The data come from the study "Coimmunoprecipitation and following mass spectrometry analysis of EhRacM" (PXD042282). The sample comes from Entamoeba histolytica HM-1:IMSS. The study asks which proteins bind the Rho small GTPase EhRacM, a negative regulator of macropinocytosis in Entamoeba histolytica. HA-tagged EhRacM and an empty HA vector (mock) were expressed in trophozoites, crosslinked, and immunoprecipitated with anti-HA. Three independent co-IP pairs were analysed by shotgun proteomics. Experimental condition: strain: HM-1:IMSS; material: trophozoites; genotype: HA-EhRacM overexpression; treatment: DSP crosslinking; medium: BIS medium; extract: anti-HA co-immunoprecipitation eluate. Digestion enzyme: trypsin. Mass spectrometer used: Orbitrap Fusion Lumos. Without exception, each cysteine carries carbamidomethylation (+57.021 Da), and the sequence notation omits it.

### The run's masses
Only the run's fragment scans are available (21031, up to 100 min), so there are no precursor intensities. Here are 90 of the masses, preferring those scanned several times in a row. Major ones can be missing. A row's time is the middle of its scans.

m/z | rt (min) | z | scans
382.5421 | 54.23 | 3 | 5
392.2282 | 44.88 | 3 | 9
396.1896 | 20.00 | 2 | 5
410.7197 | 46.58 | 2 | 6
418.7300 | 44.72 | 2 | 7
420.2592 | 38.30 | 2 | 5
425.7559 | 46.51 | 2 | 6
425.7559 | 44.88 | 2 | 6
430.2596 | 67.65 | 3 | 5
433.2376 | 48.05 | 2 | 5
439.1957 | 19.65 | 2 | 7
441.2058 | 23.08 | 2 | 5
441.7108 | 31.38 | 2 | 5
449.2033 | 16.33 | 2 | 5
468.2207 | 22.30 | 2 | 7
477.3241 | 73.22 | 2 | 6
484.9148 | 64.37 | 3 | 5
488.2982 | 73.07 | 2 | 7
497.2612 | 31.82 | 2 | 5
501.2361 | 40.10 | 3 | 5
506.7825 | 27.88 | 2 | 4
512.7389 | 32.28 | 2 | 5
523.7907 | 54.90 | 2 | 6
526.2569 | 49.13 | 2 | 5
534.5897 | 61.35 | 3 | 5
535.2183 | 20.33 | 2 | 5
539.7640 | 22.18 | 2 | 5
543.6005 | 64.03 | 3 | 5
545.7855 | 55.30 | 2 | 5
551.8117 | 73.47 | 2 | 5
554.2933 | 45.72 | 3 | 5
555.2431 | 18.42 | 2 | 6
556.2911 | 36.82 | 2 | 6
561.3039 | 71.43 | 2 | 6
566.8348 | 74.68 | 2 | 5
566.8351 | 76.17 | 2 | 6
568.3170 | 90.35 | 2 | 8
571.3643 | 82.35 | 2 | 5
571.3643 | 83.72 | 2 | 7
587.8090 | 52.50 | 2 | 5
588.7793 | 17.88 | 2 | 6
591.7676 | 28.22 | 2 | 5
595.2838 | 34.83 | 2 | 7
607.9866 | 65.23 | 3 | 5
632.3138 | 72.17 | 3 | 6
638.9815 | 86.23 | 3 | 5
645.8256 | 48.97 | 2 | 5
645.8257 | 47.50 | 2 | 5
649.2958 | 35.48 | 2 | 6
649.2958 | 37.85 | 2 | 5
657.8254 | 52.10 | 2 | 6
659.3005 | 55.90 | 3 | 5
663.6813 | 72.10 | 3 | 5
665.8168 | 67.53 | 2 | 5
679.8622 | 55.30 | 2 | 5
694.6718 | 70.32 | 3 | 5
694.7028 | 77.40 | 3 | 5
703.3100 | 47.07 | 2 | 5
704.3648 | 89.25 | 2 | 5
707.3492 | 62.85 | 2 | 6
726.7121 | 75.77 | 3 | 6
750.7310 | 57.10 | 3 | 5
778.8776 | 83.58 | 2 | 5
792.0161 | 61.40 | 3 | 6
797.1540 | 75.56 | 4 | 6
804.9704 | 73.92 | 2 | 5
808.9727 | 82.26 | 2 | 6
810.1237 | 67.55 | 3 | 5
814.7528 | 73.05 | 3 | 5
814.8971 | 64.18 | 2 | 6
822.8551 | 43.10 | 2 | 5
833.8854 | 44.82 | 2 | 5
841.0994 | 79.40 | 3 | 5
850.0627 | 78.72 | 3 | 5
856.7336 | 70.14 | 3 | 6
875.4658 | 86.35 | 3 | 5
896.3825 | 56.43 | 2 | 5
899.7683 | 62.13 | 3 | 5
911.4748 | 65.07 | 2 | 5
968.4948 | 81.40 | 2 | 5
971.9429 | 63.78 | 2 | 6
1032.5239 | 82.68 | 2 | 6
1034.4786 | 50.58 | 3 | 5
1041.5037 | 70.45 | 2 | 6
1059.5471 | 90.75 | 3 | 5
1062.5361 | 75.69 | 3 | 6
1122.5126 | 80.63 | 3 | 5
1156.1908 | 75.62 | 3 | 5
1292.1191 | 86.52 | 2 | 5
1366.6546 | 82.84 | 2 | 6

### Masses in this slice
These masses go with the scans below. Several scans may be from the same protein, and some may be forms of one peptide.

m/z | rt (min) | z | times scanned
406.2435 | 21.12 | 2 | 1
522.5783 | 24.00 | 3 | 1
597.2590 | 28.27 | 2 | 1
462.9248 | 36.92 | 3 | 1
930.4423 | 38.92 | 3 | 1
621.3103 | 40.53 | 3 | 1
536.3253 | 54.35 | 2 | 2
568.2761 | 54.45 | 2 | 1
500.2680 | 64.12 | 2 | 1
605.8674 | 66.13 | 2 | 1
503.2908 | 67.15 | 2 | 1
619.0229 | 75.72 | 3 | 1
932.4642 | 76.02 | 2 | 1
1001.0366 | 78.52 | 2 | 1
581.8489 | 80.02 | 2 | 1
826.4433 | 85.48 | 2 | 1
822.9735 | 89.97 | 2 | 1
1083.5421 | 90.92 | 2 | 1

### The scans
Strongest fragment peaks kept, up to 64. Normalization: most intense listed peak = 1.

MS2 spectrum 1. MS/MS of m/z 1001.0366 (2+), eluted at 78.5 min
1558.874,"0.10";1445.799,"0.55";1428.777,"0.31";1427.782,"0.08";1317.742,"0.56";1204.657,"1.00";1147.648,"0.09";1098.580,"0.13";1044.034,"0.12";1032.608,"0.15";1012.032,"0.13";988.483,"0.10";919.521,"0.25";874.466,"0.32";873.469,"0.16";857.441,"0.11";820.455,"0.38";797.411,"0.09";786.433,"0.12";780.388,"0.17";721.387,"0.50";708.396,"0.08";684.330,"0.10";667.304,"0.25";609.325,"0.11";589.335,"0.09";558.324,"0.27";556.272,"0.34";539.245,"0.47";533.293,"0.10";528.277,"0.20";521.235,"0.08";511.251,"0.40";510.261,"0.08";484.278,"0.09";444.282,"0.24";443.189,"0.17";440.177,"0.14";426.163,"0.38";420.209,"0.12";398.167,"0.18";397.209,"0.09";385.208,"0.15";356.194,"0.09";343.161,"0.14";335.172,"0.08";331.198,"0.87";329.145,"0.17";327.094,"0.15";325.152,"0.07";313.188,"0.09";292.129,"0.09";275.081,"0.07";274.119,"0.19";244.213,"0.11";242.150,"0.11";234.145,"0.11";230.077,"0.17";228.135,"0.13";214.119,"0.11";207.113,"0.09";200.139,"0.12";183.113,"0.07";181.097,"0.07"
Fragment annotation: 200.139 [int. NI-CO], 214.119 [b(3)], 228.135 [int. NI], 230.077 [int. DN], 234.145 [y(2)], 242.150 [int. IQ], 313.188 [y(3)-H2O], 329.145 [b(4)], 331.198 [y(3)], 343.161 [int. DNI], 356.194 [int. NIQ], 385.208 [int. GDIV], 426.163 [b(5)-NH3], 443.189 [b(5)], 444.282 [y(4)], 528.277 [a(6)], 539.245 [b(6)-NH3], 556.272 [b(6)], 558.324 [y(5)], 667.304 [b(7)-NH3], 684.330 [b(7)], 721.387 [y(6)], 780.388 [b(8)-NH3], 797.411 [b(8)], 820.455 [y(7)], 919.521 [y(8)], 1032.608 [y(9)], 1204.657 [y(11)], 1317.742 [y(12)], 1427.782 [y(13)-H2O], 1428.777 [y(13)-NH3], 1445.799 [y(13)], 1558.874 [y(14)]
Hits: {"GGVDNIQIGDIVVYNLPSK": "very high, 99%"}
Source protein: Signal peptidase complex catalytic subunit SEC11 (EHI_197020, C4LVB9)
Another precursor seems to contribute: FSGAYCNLPLLEHM[Oxidation]TFIDSPGVLSGEK/3 at m/z 1000.15, with 292.129 [b(3)], 420.209 [y(4)], 533.293 [y(5)], 786.433 [y(8)], 873.469 [y(9)]

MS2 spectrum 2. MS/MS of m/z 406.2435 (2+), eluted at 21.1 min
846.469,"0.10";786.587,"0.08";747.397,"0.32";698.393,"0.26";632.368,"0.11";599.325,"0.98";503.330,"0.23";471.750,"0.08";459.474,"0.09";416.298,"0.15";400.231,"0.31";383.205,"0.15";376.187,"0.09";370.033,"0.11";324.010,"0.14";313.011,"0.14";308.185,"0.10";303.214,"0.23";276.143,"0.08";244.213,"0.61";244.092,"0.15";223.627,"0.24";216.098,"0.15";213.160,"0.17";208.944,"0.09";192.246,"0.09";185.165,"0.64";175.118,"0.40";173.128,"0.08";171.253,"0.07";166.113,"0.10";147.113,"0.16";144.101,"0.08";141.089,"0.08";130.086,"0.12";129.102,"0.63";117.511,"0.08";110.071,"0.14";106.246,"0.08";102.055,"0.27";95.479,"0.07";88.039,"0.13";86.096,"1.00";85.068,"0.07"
Fragment annotation: 86.096 [immonium L/I], 175.118 [y(1)], 185.165 [a(2)], 213.160 [b(2)], 383.205 [y(3)-NH3], 400.231 [y(3)], 599.325 [y(5)], 698.393 [y(6)]
Hits: {"IVAQPQR": "high, 85%", "something else": "very low, 15%"}
Source protein: Rab family GTPase (EHI_053420, A0A8U0WNW9)

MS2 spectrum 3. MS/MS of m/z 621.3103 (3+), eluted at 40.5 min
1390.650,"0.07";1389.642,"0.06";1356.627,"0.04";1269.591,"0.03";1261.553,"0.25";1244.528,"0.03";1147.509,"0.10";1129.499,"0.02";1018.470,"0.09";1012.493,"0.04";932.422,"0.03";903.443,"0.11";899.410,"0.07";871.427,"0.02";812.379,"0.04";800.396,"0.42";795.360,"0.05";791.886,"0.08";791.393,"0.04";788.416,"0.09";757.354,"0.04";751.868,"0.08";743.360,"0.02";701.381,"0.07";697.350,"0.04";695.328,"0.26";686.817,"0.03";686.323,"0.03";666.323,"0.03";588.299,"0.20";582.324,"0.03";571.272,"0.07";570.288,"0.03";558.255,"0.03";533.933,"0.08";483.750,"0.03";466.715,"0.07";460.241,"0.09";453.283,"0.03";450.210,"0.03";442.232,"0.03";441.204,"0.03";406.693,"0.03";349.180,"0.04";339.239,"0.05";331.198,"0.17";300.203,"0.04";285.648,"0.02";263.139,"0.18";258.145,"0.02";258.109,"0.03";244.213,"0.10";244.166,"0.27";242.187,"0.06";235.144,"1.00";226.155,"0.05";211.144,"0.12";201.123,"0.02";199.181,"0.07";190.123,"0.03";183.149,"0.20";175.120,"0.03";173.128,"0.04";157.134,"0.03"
Fragment annotation: 173.128 [int. SI-CO], 183.149 [int. PL-CO], 201.123 [int. SI], 211.144 [int. PL], 226.155 [y(2)-H2O], 235.144 [a(2)], 242.187 [int. LK], 244.166 [y(2)], 258.109 [int. QE], 263.139 [b(2)], 285.648 [y(5)-H2O++], 331.198 [y(3)], 339.239 [int. PLK], 442.232 [y(4)-H2O], 453.283 [int. PLKN], 460.241 [y(4)], 533.933 [y(14)+++], 570.288 [y(5)-H2O], 571.272 [y(5)-NH3], 582.324 [int. PLKNE], 588.299 [y(5)], 686.323 [y(12)-H2O++], 686.817 [y(12)-NH3++], 695.328 [y(12)++], 697.350 [int. PLKNED], 701.381 [y(6)], 743.360 [y(13)-NH3++], 751.868 [y(13)++], 788.416 [y(7)], 791.393 [y(14)-H2O++], 791.886 [y(14)-NH3++], 800.396 [y(14)++], 903.443 [y(8)], 1018.470 [y(9)], 1129.499 [y(10)-H2O], 1147.509 [y(10)], 1244.528 [y(11)-NH3], 1261.553 [y(11)], 1389.642 [y(12)], 1390.650 [y(12) M+1]
Hits: {"YVPLKNEDDSIQESPK": "very high, 99%"}
Source protein: Transmembrane protein (EHI_138950, C4M4I6)

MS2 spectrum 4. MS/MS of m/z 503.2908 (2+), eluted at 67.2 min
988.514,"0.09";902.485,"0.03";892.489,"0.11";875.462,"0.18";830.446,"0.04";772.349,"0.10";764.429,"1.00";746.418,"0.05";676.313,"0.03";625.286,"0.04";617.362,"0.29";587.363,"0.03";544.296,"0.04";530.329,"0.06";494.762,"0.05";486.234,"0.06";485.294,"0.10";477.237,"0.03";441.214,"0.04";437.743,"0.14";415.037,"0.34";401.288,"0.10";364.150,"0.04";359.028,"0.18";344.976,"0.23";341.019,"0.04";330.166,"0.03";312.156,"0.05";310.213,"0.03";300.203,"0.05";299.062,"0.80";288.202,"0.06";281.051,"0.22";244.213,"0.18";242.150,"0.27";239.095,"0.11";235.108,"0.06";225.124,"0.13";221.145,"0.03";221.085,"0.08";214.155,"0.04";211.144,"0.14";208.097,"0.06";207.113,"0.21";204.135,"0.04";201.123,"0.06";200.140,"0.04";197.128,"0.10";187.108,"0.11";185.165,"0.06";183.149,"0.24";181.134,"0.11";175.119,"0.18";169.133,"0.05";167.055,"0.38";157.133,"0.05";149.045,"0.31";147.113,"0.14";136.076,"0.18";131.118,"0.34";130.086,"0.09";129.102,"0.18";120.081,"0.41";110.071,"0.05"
Fragment annotation: 120.081 [immonium F], 175.119 [y(1)], 214.155 [a(2)], 225.124 [b(2)-NH3], 242.150 [b(2)], 288.202 [y(2)], 312.156 [int. SEL-H2O], 330.166 [int. SEL], 364.150 [int. FSE], 401.288 [y(3)], 437.743 [y(7)-H2O++], 477.237 [int. FSEL], 530.329 [y(4)], 617.362 [y(5)], 746.418 [y(6)-H2O], 764.429 [y(6)], 875.462 [y(7)-NH3], 892.489 [y(7)]
Hits: {"LQFSELIR": "very high, 99%"}
Source protein: Ras guanine nucleotide exchange factor, putative (EHI_131260, C4LXJ2)

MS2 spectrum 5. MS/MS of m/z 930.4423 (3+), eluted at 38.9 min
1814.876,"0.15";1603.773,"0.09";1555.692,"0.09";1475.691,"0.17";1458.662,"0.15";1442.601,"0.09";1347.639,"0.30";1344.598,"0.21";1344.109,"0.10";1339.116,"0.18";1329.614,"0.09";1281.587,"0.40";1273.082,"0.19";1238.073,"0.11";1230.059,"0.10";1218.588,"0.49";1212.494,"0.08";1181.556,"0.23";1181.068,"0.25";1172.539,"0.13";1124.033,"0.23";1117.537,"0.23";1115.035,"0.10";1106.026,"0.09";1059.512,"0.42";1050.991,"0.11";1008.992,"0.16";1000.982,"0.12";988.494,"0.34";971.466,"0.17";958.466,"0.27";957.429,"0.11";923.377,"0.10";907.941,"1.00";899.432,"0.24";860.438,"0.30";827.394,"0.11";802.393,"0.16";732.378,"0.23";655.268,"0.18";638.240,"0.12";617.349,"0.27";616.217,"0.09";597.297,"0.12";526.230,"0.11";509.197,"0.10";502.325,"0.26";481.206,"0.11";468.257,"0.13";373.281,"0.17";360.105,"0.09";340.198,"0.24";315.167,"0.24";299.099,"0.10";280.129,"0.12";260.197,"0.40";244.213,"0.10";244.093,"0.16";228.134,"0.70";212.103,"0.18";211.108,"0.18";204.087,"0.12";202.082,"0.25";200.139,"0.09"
Fragment annotation: 200.139 [a(2)], 202.082 [int. NS], 211.108 [b(2)-NH3], 212.103 [int. PN], 228.134 [b(2)], 244.093 [int. NE], 260.197 [y(2)], 315.167 [b(3)], 340.198 [int. PNK], 360.105 [int. DDE], 373.281 [y(3)], 468.257 [int. PNKQ], 502.325 [y(4)], 526.230 [b(5)-NH3], 597.297 [int. PNKQE], 617.349 [y(5)], 655.268 [b(6)-NH3], 732.378 [y(6)], 802.393 [y(13)++], 860.438 [y(7)], 899.432 [y(15)-NH3++], 907.941 [y(15)++], 957.429 [b(9)-H2O], 958.466 [y(16)++], 971.466 [y(8)-NH3], 988.494 [y(8)], 1008.992 [y(17)++], 1050.991 [y(18)-NH3++], 1059.512 [y(18)++], 1115.035 [y(19)-H2O++], 1117.537 [y(9)], 1124.033 [y(19)++], 1172.539 [y(20)-NH3++], 1181.068 [y(20)++], 1218.588 [y(10)], 1238.073 [y(21)++], 1273.082 [y(22)-NH3++], 1281.587 [y(22)++], 1329.614 [y(11)-H2O], 1347.639 [y(11)], 1458.662 [y(12)-NH3], 1475.691 [y(12)], 1603.773 [y(13)], 1814.876 [y(15)]
Hits: {"LNSNNETTTPNKQETEQQDDEIIK": "very high, 99%"}
Source protein: Rab family GTPase (EHI_053420, A0A8U0WNW9)

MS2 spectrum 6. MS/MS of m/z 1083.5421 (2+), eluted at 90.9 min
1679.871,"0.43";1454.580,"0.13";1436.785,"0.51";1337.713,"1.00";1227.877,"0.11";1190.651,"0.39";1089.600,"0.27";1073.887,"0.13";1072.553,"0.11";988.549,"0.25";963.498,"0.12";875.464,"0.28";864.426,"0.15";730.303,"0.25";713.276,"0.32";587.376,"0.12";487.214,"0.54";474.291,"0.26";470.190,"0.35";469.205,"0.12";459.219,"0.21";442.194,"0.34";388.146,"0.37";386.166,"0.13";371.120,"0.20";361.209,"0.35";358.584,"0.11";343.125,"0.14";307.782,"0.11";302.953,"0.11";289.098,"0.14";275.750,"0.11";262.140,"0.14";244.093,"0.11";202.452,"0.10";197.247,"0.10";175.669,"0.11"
Fragment annotation: 244.093 [int. NE], 262.140 [y(2)], 289.098 [int. CQ], 361.209 [y(3)], 371.120 [b(4)-NH3], 386.166 [int. GDNV], 388.146 [b(4)], 459.219 [a(5)], 469.205 [b(5)-H2O], 470.190 [b(5)-NH3], 474.291 [y(4)], 487.214 [b(5)], 587.376 [y(5)], 713.276 [b(7)-NH3], 730.303 [b(7)], 875.464 [y(7)], 988.549 [y(8)], 1089.600 [y(9)], 1190.651 [y(10)], 1337.713 [y(11)], 1436.785 [y(12)], 1679.871 [y(14)]
Hits: {"TGDNVNEVFTTLCQLIVDK": "very high, 99%"}
Source protein: Rab family GTPase (EHI_053420, A0A8U0WNW9)

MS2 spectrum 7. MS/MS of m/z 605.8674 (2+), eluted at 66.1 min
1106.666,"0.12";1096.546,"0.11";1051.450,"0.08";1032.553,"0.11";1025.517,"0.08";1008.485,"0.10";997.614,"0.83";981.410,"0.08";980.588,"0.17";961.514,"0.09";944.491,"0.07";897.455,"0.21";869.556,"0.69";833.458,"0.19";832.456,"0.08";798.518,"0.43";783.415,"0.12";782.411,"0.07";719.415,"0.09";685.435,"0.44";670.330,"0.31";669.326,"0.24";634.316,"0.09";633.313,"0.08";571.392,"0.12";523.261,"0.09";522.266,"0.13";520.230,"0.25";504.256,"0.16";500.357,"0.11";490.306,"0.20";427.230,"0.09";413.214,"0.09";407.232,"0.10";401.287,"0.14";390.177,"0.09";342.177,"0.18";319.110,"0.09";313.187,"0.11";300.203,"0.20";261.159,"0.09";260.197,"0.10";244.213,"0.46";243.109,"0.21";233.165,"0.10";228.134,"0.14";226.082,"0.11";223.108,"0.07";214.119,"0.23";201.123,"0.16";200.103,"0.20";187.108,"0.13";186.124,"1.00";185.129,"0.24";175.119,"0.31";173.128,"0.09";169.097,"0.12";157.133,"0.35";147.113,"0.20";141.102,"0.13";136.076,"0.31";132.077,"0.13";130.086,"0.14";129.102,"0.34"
Fragment annotation: 175.119 [y(1)], 186.124 [a(2)], 214.119 [b(2)], 342.177 [b(3)], 401.287 [y(3)], 413.214 [b(4)], 500.357 [y(4)], 571.392 [y(5)], 685.435 [y(6)], 798.518 [y(7)], 869.556 [y(8)], 980.588 [y(9)-NH3], 997.614 [y(9)]
Hits: {"NVQALNAVLLR": "very high, 99%"}
Source protein: Ras guanine nucleotide exchange factor, putative (EHI_131260, C4LXJ2)
Another precursor seems to contribute: IAQNIFDM[Oxidation]LK/2 at m/z 604.82, with 147.113 [y(1)], 185.129 [b(2)], 260.197 [y(2)], 313.187 [b(3)], 407.232 [y(3)], 427.230 [b(4)], 669.326 [y(5)], 782.411 [y(6)]

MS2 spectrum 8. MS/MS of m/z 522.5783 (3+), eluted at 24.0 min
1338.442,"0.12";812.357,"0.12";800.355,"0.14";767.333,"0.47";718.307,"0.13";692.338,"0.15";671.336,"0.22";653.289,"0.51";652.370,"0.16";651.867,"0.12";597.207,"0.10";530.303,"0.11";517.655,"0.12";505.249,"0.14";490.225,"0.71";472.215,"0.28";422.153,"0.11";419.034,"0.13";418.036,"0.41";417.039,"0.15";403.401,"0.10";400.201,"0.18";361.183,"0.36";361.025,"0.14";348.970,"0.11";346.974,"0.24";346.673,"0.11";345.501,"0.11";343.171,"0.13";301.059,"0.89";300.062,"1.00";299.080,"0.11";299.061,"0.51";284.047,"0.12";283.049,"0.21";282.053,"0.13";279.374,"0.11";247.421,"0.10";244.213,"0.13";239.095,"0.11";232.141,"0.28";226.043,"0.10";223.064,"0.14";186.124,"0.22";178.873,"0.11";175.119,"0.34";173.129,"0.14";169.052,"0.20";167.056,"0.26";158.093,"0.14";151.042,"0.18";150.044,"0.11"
Fragment annotation: 158.093 [y(1)-NH3], 175.119 [y(1)], 232.141 [y(2)], 343.171 [y(3)-H2O], 361.183 [y(3)], 400.201 [b(7)++], 422.153 [int. YEE], 472.215 [y(4)-H2O], 490.225 [y(4)], 653.289 [y(5)], 671.336 [b(6)], 718.307 [y(12)-NH3++], 767.333 [y(6)]
Hits: {"IGKEENQNYEEGR": "very high, 99%"}
Source protein: Uncharacterized protein (EHI_035960, B1N436)

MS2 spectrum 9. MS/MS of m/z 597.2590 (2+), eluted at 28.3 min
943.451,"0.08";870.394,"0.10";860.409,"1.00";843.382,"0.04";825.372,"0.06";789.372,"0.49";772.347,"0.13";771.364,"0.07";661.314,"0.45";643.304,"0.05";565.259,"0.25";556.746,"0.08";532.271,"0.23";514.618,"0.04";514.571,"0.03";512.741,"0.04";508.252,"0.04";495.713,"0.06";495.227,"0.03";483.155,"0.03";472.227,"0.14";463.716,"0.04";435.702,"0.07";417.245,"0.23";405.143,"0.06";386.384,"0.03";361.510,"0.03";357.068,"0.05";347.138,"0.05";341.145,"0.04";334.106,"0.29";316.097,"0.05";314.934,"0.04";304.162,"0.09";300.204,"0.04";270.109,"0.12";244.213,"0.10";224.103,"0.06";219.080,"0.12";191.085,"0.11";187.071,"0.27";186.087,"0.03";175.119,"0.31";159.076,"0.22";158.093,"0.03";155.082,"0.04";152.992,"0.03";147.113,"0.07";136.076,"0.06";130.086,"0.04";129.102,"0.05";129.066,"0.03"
Fragment annotation: 158.093 [y(1)-NH3], 159.076 [a(2)], 175.119 [y(1)], 187.071 [b(2)], 191.085 [int. AM[Oxidation]-CO], 219.080 [int. AM[Oxidation]], 270.109 [b(3)-CH4SO], 304.162 [y(2)], 316.097 [b(3)-H2O], 334.106 [b(3)], 341.145 [b(4)-CH4SO], 347.138 [int. M[Oxidation]AQ], 405.143 [b(4)], 417.245 [y(3)], 495.713 [y(8)-NH3++], 532.271 [y(4)], 565.259 [precursor-CH4SO++], 643.304 [y(5)-H2O], 661.314 [y(5)], 771.364 [y(6)-H2O], 772.347 [y(6)-NH3], 789.372 [y(6)], 843.382 [y(7)-NH3], 860.409 [y(7)], 943.451 [y(8)-CH4SO]
Hits: {"DAM[Oxidation]AQEDIER": "very high, 99%"}
Source protein: Ras guanine nucleotide exchange factor, putative (EHI_131260, C4LXJ2)

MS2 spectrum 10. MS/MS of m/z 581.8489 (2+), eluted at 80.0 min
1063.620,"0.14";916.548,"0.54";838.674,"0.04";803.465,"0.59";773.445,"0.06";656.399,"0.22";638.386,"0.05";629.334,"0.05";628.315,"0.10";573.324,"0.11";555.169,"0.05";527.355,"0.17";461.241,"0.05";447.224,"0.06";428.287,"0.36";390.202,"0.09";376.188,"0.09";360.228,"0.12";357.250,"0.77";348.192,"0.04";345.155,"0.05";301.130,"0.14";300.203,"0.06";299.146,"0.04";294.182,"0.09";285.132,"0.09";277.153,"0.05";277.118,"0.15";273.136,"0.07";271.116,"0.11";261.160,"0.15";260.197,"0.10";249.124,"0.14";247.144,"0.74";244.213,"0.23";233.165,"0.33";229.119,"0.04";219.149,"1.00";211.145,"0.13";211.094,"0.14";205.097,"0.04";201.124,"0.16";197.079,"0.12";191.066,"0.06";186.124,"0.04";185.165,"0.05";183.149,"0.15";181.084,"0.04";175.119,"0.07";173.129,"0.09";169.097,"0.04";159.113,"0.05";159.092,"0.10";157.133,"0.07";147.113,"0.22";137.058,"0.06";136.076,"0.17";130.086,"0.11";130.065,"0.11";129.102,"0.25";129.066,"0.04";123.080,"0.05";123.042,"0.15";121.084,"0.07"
Fragment annotation: 129.102 [y(1)-H2O], 130.086 [y(1)-NH3], 147.113 [y(1)], 169.097 [int. AP], 183.149 [int. PL-CO], 201.124 [int. EV-CO], 211.145 [int. PL], 219.149 [a(2)], 229.119 [int. EV], 233.165 [int. FL-CO], 247.144 [b(2)], 249.124 [int. FE-CO], 260.197 [y(2)], 261.160 [int. FL], 277.118 [int. FE], 357.250 [y(3)], 360.228 [b(3)], 376.188 [int. FEV], 390.202 [int. LFE], 428.287 [y(4)], 447.224 [int. FEVA], 527.355 [y(5)], 638.386 [y(6)-H2O], 656.399 [y(6)], 803.465 [y(7)], 916.548 [y(8)], 1063.620 [y(9)]
Hits: {"VFLFEVAPLK": "very high, 99%"}
Source protein: Uncharacterized protein (EHI_035960, B1N436)

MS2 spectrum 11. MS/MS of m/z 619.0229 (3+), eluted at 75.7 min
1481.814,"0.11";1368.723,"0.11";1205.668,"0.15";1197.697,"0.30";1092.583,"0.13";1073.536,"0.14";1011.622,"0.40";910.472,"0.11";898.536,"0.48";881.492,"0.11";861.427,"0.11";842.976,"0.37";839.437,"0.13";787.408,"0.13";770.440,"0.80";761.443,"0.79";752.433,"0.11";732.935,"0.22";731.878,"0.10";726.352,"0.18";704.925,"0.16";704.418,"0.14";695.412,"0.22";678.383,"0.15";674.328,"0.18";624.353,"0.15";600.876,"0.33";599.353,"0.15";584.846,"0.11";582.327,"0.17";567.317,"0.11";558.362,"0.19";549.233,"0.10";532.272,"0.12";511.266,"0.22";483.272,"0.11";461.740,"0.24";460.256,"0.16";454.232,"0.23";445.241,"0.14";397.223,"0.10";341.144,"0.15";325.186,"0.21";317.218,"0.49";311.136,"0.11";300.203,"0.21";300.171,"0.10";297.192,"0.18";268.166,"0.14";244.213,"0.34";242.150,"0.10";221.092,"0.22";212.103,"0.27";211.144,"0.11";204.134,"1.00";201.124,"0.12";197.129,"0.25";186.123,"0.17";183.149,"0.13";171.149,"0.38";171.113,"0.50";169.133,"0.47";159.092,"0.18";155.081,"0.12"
Fragment annotation: 155.081 [int. GP], 159.092 [immonium W], 171.113 [b(2)], 183.149 [int. PL-CO], 186.123 [y(2)-H2O], 204.134 [y(2)], 211.144 [int. PL], 212.103 [int. GGP], 221.092 [int. YG], 242.150 [int. QI], 268.166 [int. GPL], 300.171 [int. LW], 317.218 [y(3)], 325.186 [int. GGPL], 341.144 [int. PDQ], 397.223 [int. PLW], 454.232 [int. PDQI], 558.362 [y(5)], 567.317 [int. PDQII], 599.353 [y(10)++], 695.412 [y(12)-H2O++], 704.418 [y(12)++], 704.925 [y(12)++ M+1], 732.935 [y(13)++], 752.433 [y(7)-H2O], 761.443 [y(14)++], 770.440 [y(7)], 842.976 [y(15)++], 898.536 [y(8)], 1011.622 [y(9)], 1197.697 [y(10)]
Hits: {"GLYGGPLWLKPDQIIGK": "very high, 99%"}
Source protein: Signal peptidase complex catalytic subunit SEC11 (EHI_197020, C4LVB9)
Another precursor seems to contribute: VVPVAGLFYAIGHSPNSK/3 at m/z 619.34, with 445.241 [y(4)], 532.272 [y(5)], 726.352 [y(7)], 839.437 [y(8)], 910.472 [y(9)], 1073.536 [y(10)]

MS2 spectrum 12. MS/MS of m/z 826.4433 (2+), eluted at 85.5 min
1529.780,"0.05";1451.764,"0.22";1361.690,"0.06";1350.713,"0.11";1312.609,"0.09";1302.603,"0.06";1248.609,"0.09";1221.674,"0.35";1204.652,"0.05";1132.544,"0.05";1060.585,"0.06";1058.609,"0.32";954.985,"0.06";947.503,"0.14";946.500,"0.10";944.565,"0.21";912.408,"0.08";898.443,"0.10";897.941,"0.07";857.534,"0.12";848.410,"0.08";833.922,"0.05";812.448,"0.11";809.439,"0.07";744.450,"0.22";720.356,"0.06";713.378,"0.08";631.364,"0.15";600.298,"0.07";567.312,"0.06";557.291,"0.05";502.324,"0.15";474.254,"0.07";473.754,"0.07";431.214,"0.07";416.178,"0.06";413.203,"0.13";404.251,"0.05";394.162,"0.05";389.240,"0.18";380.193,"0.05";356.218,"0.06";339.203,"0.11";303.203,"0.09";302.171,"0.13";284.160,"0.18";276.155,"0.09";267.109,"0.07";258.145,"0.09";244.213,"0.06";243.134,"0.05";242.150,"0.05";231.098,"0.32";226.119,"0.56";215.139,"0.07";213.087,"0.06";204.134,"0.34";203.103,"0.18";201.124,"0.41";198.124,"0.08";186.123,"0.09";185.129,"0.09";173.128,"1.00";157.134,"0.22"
Fragment annotation: 173.128 [a(2)], 201.124 [b(2)], 203.103 [int. TE-CO], 213.087 [int. TE-H2O], 215.139 [int. IT], 231.098 [int. TE], 243.134 [int. LE], 258.145 [y(2)-H2O], 276.155 [y(2)], 284.160 [b(3)-H2O], 302.171 [b(3)], 356.218 [int. LLE], 389.240 [y(3)], 394.162 [int. TEY], 413.203 [b(4)-H2O], 431.214 [b(4)], 502.324 [y(4)], 631.364 [y(5)], 744.450 [y(6)], 857.534 [y(7)], 944.565 [y(8)], 1058.609 [y(9)], 1132.544 [b(10)-H2O], 1204.652 [y(10)-NH3], 1221.674 [y(10)], 1350.713 [y(11)], 1451.764 [y(12)]
Hits: {"SITEYNSLLEILEK": "very high, 99%"}
Source protein: Uncharacterized protein (EHI_035960, B1N436)
Another precursor seems to contribute: ALGDKDIVCVDDLIHEIYTVGK/3 at m/z 825.09, with 185.129 [b(2)], 204.134 [y(2)], 242.150 [b(3)], 303.203 [y(3)], 404.251 [y(4)], 567.312 [y(5)], 600.298 [b(6)], 713.378 [b(7)], 809.439 [y(7)], 812.448 [b(8)], 946.500 [y(8)]

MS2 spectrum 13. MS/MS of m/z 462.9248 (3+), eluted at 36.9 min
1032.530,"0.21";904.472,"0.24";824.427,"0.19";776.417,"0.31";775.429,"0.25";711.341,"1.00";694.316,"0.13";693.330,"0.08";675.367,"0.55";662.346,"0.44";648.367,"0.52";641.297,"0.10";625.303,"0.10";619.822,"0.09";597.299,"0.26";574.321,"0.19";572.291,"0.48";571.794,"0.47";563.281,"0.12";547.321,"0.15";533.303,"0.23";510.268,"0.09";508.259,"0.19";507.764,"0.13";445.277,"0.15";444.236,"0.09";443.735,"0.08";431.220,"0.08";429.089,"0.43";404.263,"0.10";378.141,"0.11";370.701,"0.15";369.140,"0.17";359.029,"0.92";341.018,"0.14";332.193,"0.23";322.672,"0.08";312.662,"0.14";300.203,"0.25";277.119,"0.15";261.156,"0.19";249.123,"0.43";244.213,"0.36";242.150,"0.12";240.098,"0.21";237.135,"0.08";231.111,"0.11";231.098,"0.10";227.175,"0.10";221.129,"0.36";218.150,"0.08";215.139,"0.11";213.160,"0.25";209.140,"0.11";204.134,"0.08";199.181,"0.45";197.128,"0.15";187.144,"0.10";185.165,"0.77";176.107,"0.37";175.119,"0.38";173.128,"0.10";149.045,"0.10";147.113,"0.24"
Fragment annotation: 175.119 [y(1)], 199.181 [a(2)], 227.175 [b(2)], 322.672 [y(5)-H2O++], 404.263 [y(3)], 443.735 [y(7)-H2O++], 507.764 [y(8)-H2O++], 508.259 [y(8)-NH3++], 533.303 [y(4)], 571.794 [y(9)-H2O++], 572.291 [y(9)-NH3++], 662.346 [y(5)], 775.429 [y(6)], 904.472 [y(7)], 1032.530 [y(8)]
Hits: {"ILQQEIEETKR": "very high, 99%"}
Source protein: Ras guanine nucleotide exchange factor, putative (EHI_131260, C4LXJ2)

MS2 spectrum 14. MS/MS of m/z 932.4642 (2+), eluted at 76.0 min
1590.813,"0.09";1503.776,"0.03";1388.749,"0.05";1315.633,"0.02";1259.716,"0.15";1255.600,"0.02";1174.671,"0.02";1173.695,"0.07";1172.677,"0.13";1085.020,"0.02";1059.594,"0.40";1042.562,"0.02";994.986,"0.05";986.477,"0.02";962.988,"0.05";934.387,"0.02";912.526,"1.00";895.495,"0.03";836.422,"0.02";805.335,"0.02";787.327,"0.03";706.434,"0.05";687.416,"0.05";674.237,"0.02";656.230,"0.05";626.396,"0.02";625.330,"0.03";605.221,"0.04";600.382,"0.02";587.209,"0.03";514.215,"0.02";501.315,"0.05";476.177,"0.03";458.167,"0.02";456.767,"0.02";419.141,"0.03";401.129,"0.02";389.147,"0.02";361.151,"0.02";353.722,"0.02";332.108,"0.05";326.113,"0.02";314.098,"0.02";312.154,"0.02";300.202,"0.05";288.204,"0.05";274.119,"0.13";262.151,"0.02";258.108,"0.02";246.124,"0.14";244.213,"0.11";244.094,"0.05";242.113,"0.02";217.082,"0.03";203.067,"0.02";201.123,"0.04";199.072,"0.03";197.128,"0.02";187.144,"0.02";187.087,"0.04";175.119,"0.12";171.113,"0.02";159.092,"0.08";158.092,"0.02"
Fragment annotation: 158.092 [y(1)-NH3], 159.092 [immonium W], 175.119 [y(1)], 199.072 [int. ES-H2O], 201.123 [int. SL], 203.067 [int. SD], 217.082 [int. ES], 246.124 [a(2)], 274.119 [b(2)], 288.204 [y(2)], 314.098 [int. SDE-H2O], 332.108 [int. SDE], 361.151 [b(3)], 389.147 [int. WSD], 419.141 [int. SDES], 456.767 [y(8)++], 458.167 [b(4)-H2O], 476.177 [b(4)], 501.315 [y(4)], 587.209 [b(5)-H2O], 600.382 [y(5)], 605.221 [b(5)], 625.330 [int. PQSVNV], 674.237 [b(6)-H2O], 687.416 [y(6)], 787.327 [b(7)-H2O], 805.335 [b(7)], 895.495 [y(8)-NH3], 912.526 [y(8)], 934.387 [b(8)-H2O], 1042.562 [y(9)-NH3], 1059.594 [y(9)], 1172.677 [y(10)], 1259.716 [y(11)], 1388.749 [y(12)], 1503.776 [y(13)], 1590.813 [y(14)]
Hits: {"SWSDESLFPQSVNVIR": "very high, 99%"}
Source protein: Ras guanine nucleotide exchange factor, putative (EHI_131260, C4LXJ2)

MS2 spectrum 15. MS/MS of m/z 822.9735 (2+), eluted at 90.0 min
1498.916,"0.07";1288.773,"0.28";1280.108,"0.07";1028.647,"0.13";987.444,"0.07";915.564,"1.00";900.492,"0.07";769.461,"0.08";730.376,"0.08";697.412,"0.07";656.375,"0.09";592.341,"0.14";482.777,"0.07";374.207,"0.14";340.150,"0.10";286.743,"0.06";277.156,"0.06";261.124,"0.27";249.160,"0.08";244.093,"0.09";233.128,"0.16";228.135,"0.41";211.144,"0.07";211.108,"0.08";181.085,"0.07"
Fragment annotation: 211.108 [b(2)-NH3], 211.144 [int. IP], 228.135 [b(2)], 233.128 [int. PY-CO], 244.093 [int. NE], 249.160 [int. YI-CO], 261.124 [int. PY], 277.156 [int. YI], 340.150 [b(3)-NH3], 374.207 [int. PYI], 592.341 [y(5)], 656.375 [int. PLINAF], 730.376 [b(6)], 915.564 [y(8)], 1028.647 [y(9)], 1288.773 [y(11)]
Hits: {"INEPYIPLINAFLK": "high, 90%"}
Source protein: Ras guanine nucleotide exchange factor, putative (EHI_131260, C4LXJ2)

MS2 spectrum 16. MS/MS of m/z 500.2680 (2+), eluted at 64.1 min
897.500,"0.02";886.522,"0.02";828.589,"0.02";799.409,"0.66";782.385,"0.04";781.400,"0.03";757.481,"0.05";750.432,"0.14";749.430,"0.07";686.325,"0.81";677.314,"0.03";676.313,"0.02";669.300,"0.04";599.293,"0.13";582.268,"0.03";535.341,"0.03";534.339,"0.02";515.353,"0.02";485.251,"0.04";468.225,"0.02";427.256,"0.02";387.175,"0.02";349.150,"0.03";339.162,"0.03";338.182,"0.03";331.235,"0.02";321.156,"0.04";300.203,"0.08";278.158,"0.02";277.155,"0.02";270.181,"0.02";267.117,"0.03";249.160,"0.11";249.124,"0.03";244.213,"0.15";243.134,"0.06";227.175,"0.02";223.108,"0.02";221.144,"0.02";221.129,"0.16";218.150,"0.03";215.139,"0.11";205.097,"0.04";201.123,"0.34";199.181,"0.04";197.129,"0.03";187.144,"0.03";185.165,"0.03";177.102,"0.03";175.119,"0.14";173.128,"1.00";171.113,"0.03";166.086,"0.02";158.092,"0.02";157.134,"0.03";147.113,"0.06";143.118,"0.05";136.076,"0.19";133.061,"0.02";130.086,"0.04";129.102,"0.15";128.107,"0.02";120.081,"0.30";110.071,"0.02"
Fragment annotation: 120.081 [immonium F], 136.076 [immonium Y], 158.092 [y(1)-NH3], 173.128 [a(2)], 175.119 [y(1)], 199.181 [int. LI-CO], 201.123 [b(2)], 227.175 [int. LI], 321.156 [y(2)-NH3], 338.182 [y(2)], 349.150 [int. SNF], 468.225 [y(3)-NH3], 485.251 [y(3)], 582.268 [y(4)-NH3], 599.293 [y(4)], 669.300 [y(5)-NH3], 686.325 [y(5)], 781.400 [y(6)-H2O], 782.385 [y(6)-NH3], 799.409 [y(6)]
Hits: {"SLISNFYR": "very high, 99%"}
Source protein: Rab family GTPase (EHI_053420, A0A8U0WNW9)

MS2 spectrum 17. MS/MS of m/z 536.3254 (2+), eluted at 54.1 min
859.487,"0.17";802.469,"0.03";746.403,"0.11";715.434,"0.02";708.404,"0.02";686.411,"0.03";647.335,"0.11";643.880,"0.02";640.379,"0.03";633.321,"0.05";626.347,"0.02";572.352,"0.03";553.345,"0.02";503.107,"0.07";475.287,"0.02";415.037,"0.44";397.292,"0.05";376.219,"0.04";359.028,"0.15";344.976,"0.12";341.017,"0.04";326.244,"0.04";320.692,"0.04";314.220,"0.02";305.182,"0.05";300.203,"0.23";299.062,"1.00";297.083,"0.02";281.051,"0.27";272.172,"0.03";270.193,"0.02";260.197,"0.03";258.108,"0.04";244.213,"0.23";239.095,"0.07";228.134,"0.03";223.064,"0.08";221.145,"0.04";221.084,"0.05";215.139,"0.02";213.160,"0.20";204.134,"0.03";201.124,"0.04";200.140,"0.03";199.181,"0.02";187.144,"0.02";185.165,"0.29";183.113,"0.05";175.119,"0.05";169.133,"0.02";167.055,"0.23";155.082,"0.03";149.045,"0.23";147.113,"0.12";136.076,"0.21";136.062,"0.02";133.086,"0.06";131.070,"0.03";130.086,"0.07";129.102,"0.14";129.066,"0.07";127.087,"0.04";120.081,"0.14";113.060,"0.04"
Fragment annotation: 129.102 [y(1)-H2O], 130.086 [y(1)-NH3], 147.113 [y(1)], 185.165 [a(2)], 204.134 [y(2)], 213.160 [b(2)], 305.182 [y(3)], 326.244 [b(3)], 376.219 [y(4)], 475.287 [y(5)], 647.335 [y(7)], 746.403 [y(8)], 859.487 [y(9)]
Hits: {"IVLVGDVATGK": "very high, 99%"}
Source protein: Rab family GTPase (EHI_053420, A0A8U0WNW9)

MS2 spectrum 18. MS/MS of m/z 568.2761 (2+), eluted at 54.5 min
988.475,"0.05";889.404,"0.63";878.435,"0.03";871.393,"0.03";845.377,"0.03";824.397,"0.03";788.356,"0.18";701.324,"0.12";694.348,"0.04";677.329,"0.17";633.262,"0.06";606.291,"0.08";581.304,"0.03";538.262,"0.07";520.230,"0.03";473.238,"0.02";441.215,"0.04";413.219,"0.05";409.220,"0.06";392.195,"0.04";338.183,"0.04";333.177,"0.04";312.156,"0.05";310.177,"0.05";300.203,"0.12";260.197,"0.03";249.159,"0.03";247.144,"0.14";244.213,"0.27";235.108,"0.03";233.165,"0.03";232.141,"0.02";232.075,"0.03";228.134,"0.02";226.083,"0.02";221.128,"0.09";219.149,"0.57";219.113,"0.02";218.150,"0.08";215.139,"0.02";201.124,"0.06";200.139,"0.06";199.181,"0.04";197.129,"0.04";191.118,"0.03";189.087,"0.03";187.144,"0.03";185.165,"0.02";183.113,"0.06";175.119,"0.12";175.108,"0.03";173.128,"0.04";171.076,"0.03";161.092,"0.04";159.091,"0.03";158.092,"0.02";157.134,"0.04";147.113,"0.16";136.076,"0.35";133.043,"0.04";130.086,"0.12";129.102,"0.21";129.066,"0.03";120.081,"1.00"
Fragment annotation: 120.081 [immonium F], 136.076 [immonium Y], 158.092 [y(1)-NH3], 161.092 [int. TS-CO], 171.076 [int. TS-H2O], 173.128 [int. VT-CO], 175.119 [y(1)], 183.113 [int. VT-H2O], 189.087 [int. TS], 201.124 [int. VT], 219.149 [a(2)], 235.108 [int. SF], 247.144 [b(2)], 392.195 [y(3)-NH3], 409.220 [y(3)], 538.262 [y(4)], 701.324 [y(5)], 788.356 [y(6)], 871.393 [y(7)-H2O], 889.404 [y(7)], 988.475 [y(8)]
Hits: {"FVTSYESFR": "very high, 99%"}
Source protein: Ras guanine nucleotide exchange factor, putative (EHI_131260, C4LXJ2)

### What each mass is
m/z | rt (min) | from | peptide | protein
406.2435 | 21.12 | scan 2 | IVAQPQR | Rab family GTPase (A0A8U0WNW9)
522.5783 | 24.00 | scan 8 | IGKEENQNYEEGR | Uncharacterized protein (B1N436)
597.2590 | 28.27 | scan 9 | DAM[Oxidation]AQEDIER | Ras guanine nucleotide exchange factor, putative (C4LXJ2)
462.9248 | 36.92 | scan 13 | ILQQEIEETKR | Ras guanine nucleotide exchange factor, putative (C4LXJ2)
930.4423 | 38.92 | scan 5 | LNSNNETTTPNKQETEQQDDEIIK | Rab family GTPase (A0A8U0WNW9)
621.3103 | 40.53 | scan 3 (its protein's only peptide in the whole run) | YVPLKNEDDSIQESPK | Transmembrane protein (C4M4I6) (rests on one peptide)
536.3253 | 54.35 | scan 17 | IVLVGDVATGK | Rab family GTPase (A0A8U0WNW9)
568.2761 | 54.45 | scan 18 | FVTSYESFR | Ras guanine nucleotide exchange factor, putative (C4LXJ2)
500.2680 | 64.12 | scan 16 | SLISNFYR | Rab family GTPase (A0A8U0WNW9)
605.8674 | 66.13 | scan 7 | NVQALNAVLLR | Ras guanine nucleotide exchange factor, putative (C4LXJ2)
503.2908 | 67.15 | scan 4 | LQFSELIR | Ras guanine nucleotide exchange factor, putative (C4LXJ2)
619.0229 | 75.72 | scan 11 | GLYGGPLWLKPDQIIGK | Signal peptidase complex catalytic subunit SEC11 (C4LVB9)
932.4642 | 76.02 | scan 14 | SWSDESLFPQSVNVIR | Ras guanine nucleotide exchange factor, putative (C4LXJ2)
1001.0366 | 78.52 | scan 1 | GGVDNIQIGDIVVYNLPSK | Signal peptidase complex catalytic subunit SEC11 (C4LVB9)
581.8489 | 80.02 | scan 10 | VFLFEVAPLK | Uncharacterized protein (B1N436)
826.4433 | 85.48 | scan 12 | SITEYNSLLEILEK | Uncharacterized protein (B1N436)
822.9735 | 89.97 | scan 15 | INEPYIPLINAFLK | Ras guanine nucleotide exchange factor, putative (C4LXJ2)
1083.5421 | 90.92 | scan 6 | TGDNVNEVFTTLCQLIVDK | Rab family GTPase (A0A8U0WNW9)

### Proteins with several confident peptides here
- Scans 1 and 11: 2 peptides of Signal peptidase complex catalytic subunit SEC11 (EHI_197020, C4LVB9). These scans cover residues 82-100 and 134-150 of its 189 residues.
- Scans 2, 5, 6, 16 and 17: 5 peptides of Rab family GTPase (EHI_053420, A0A8U0WNW9). These scans cover residues 8-18, 70-77 and 150-199 of its 213 residues.
- Scans 4, 7, 9, 13, 14, 15 and 18: 7 peptides of Ras guanine nucleotide exchange factor, putative (EHI_131260, C4LXJ2). These scans cover residues 103-110, 267-276, 293-303, 859-867, 943-953, 1017-1032 and 1133-1146 of its 1226 residues.
- Scans 8, 10 and 12: 3 peptides of Uncharacterized protein (EHI_035960, B1N436). These scans cover residues 123-132, 386-398 and 456-469 of its 469 residues.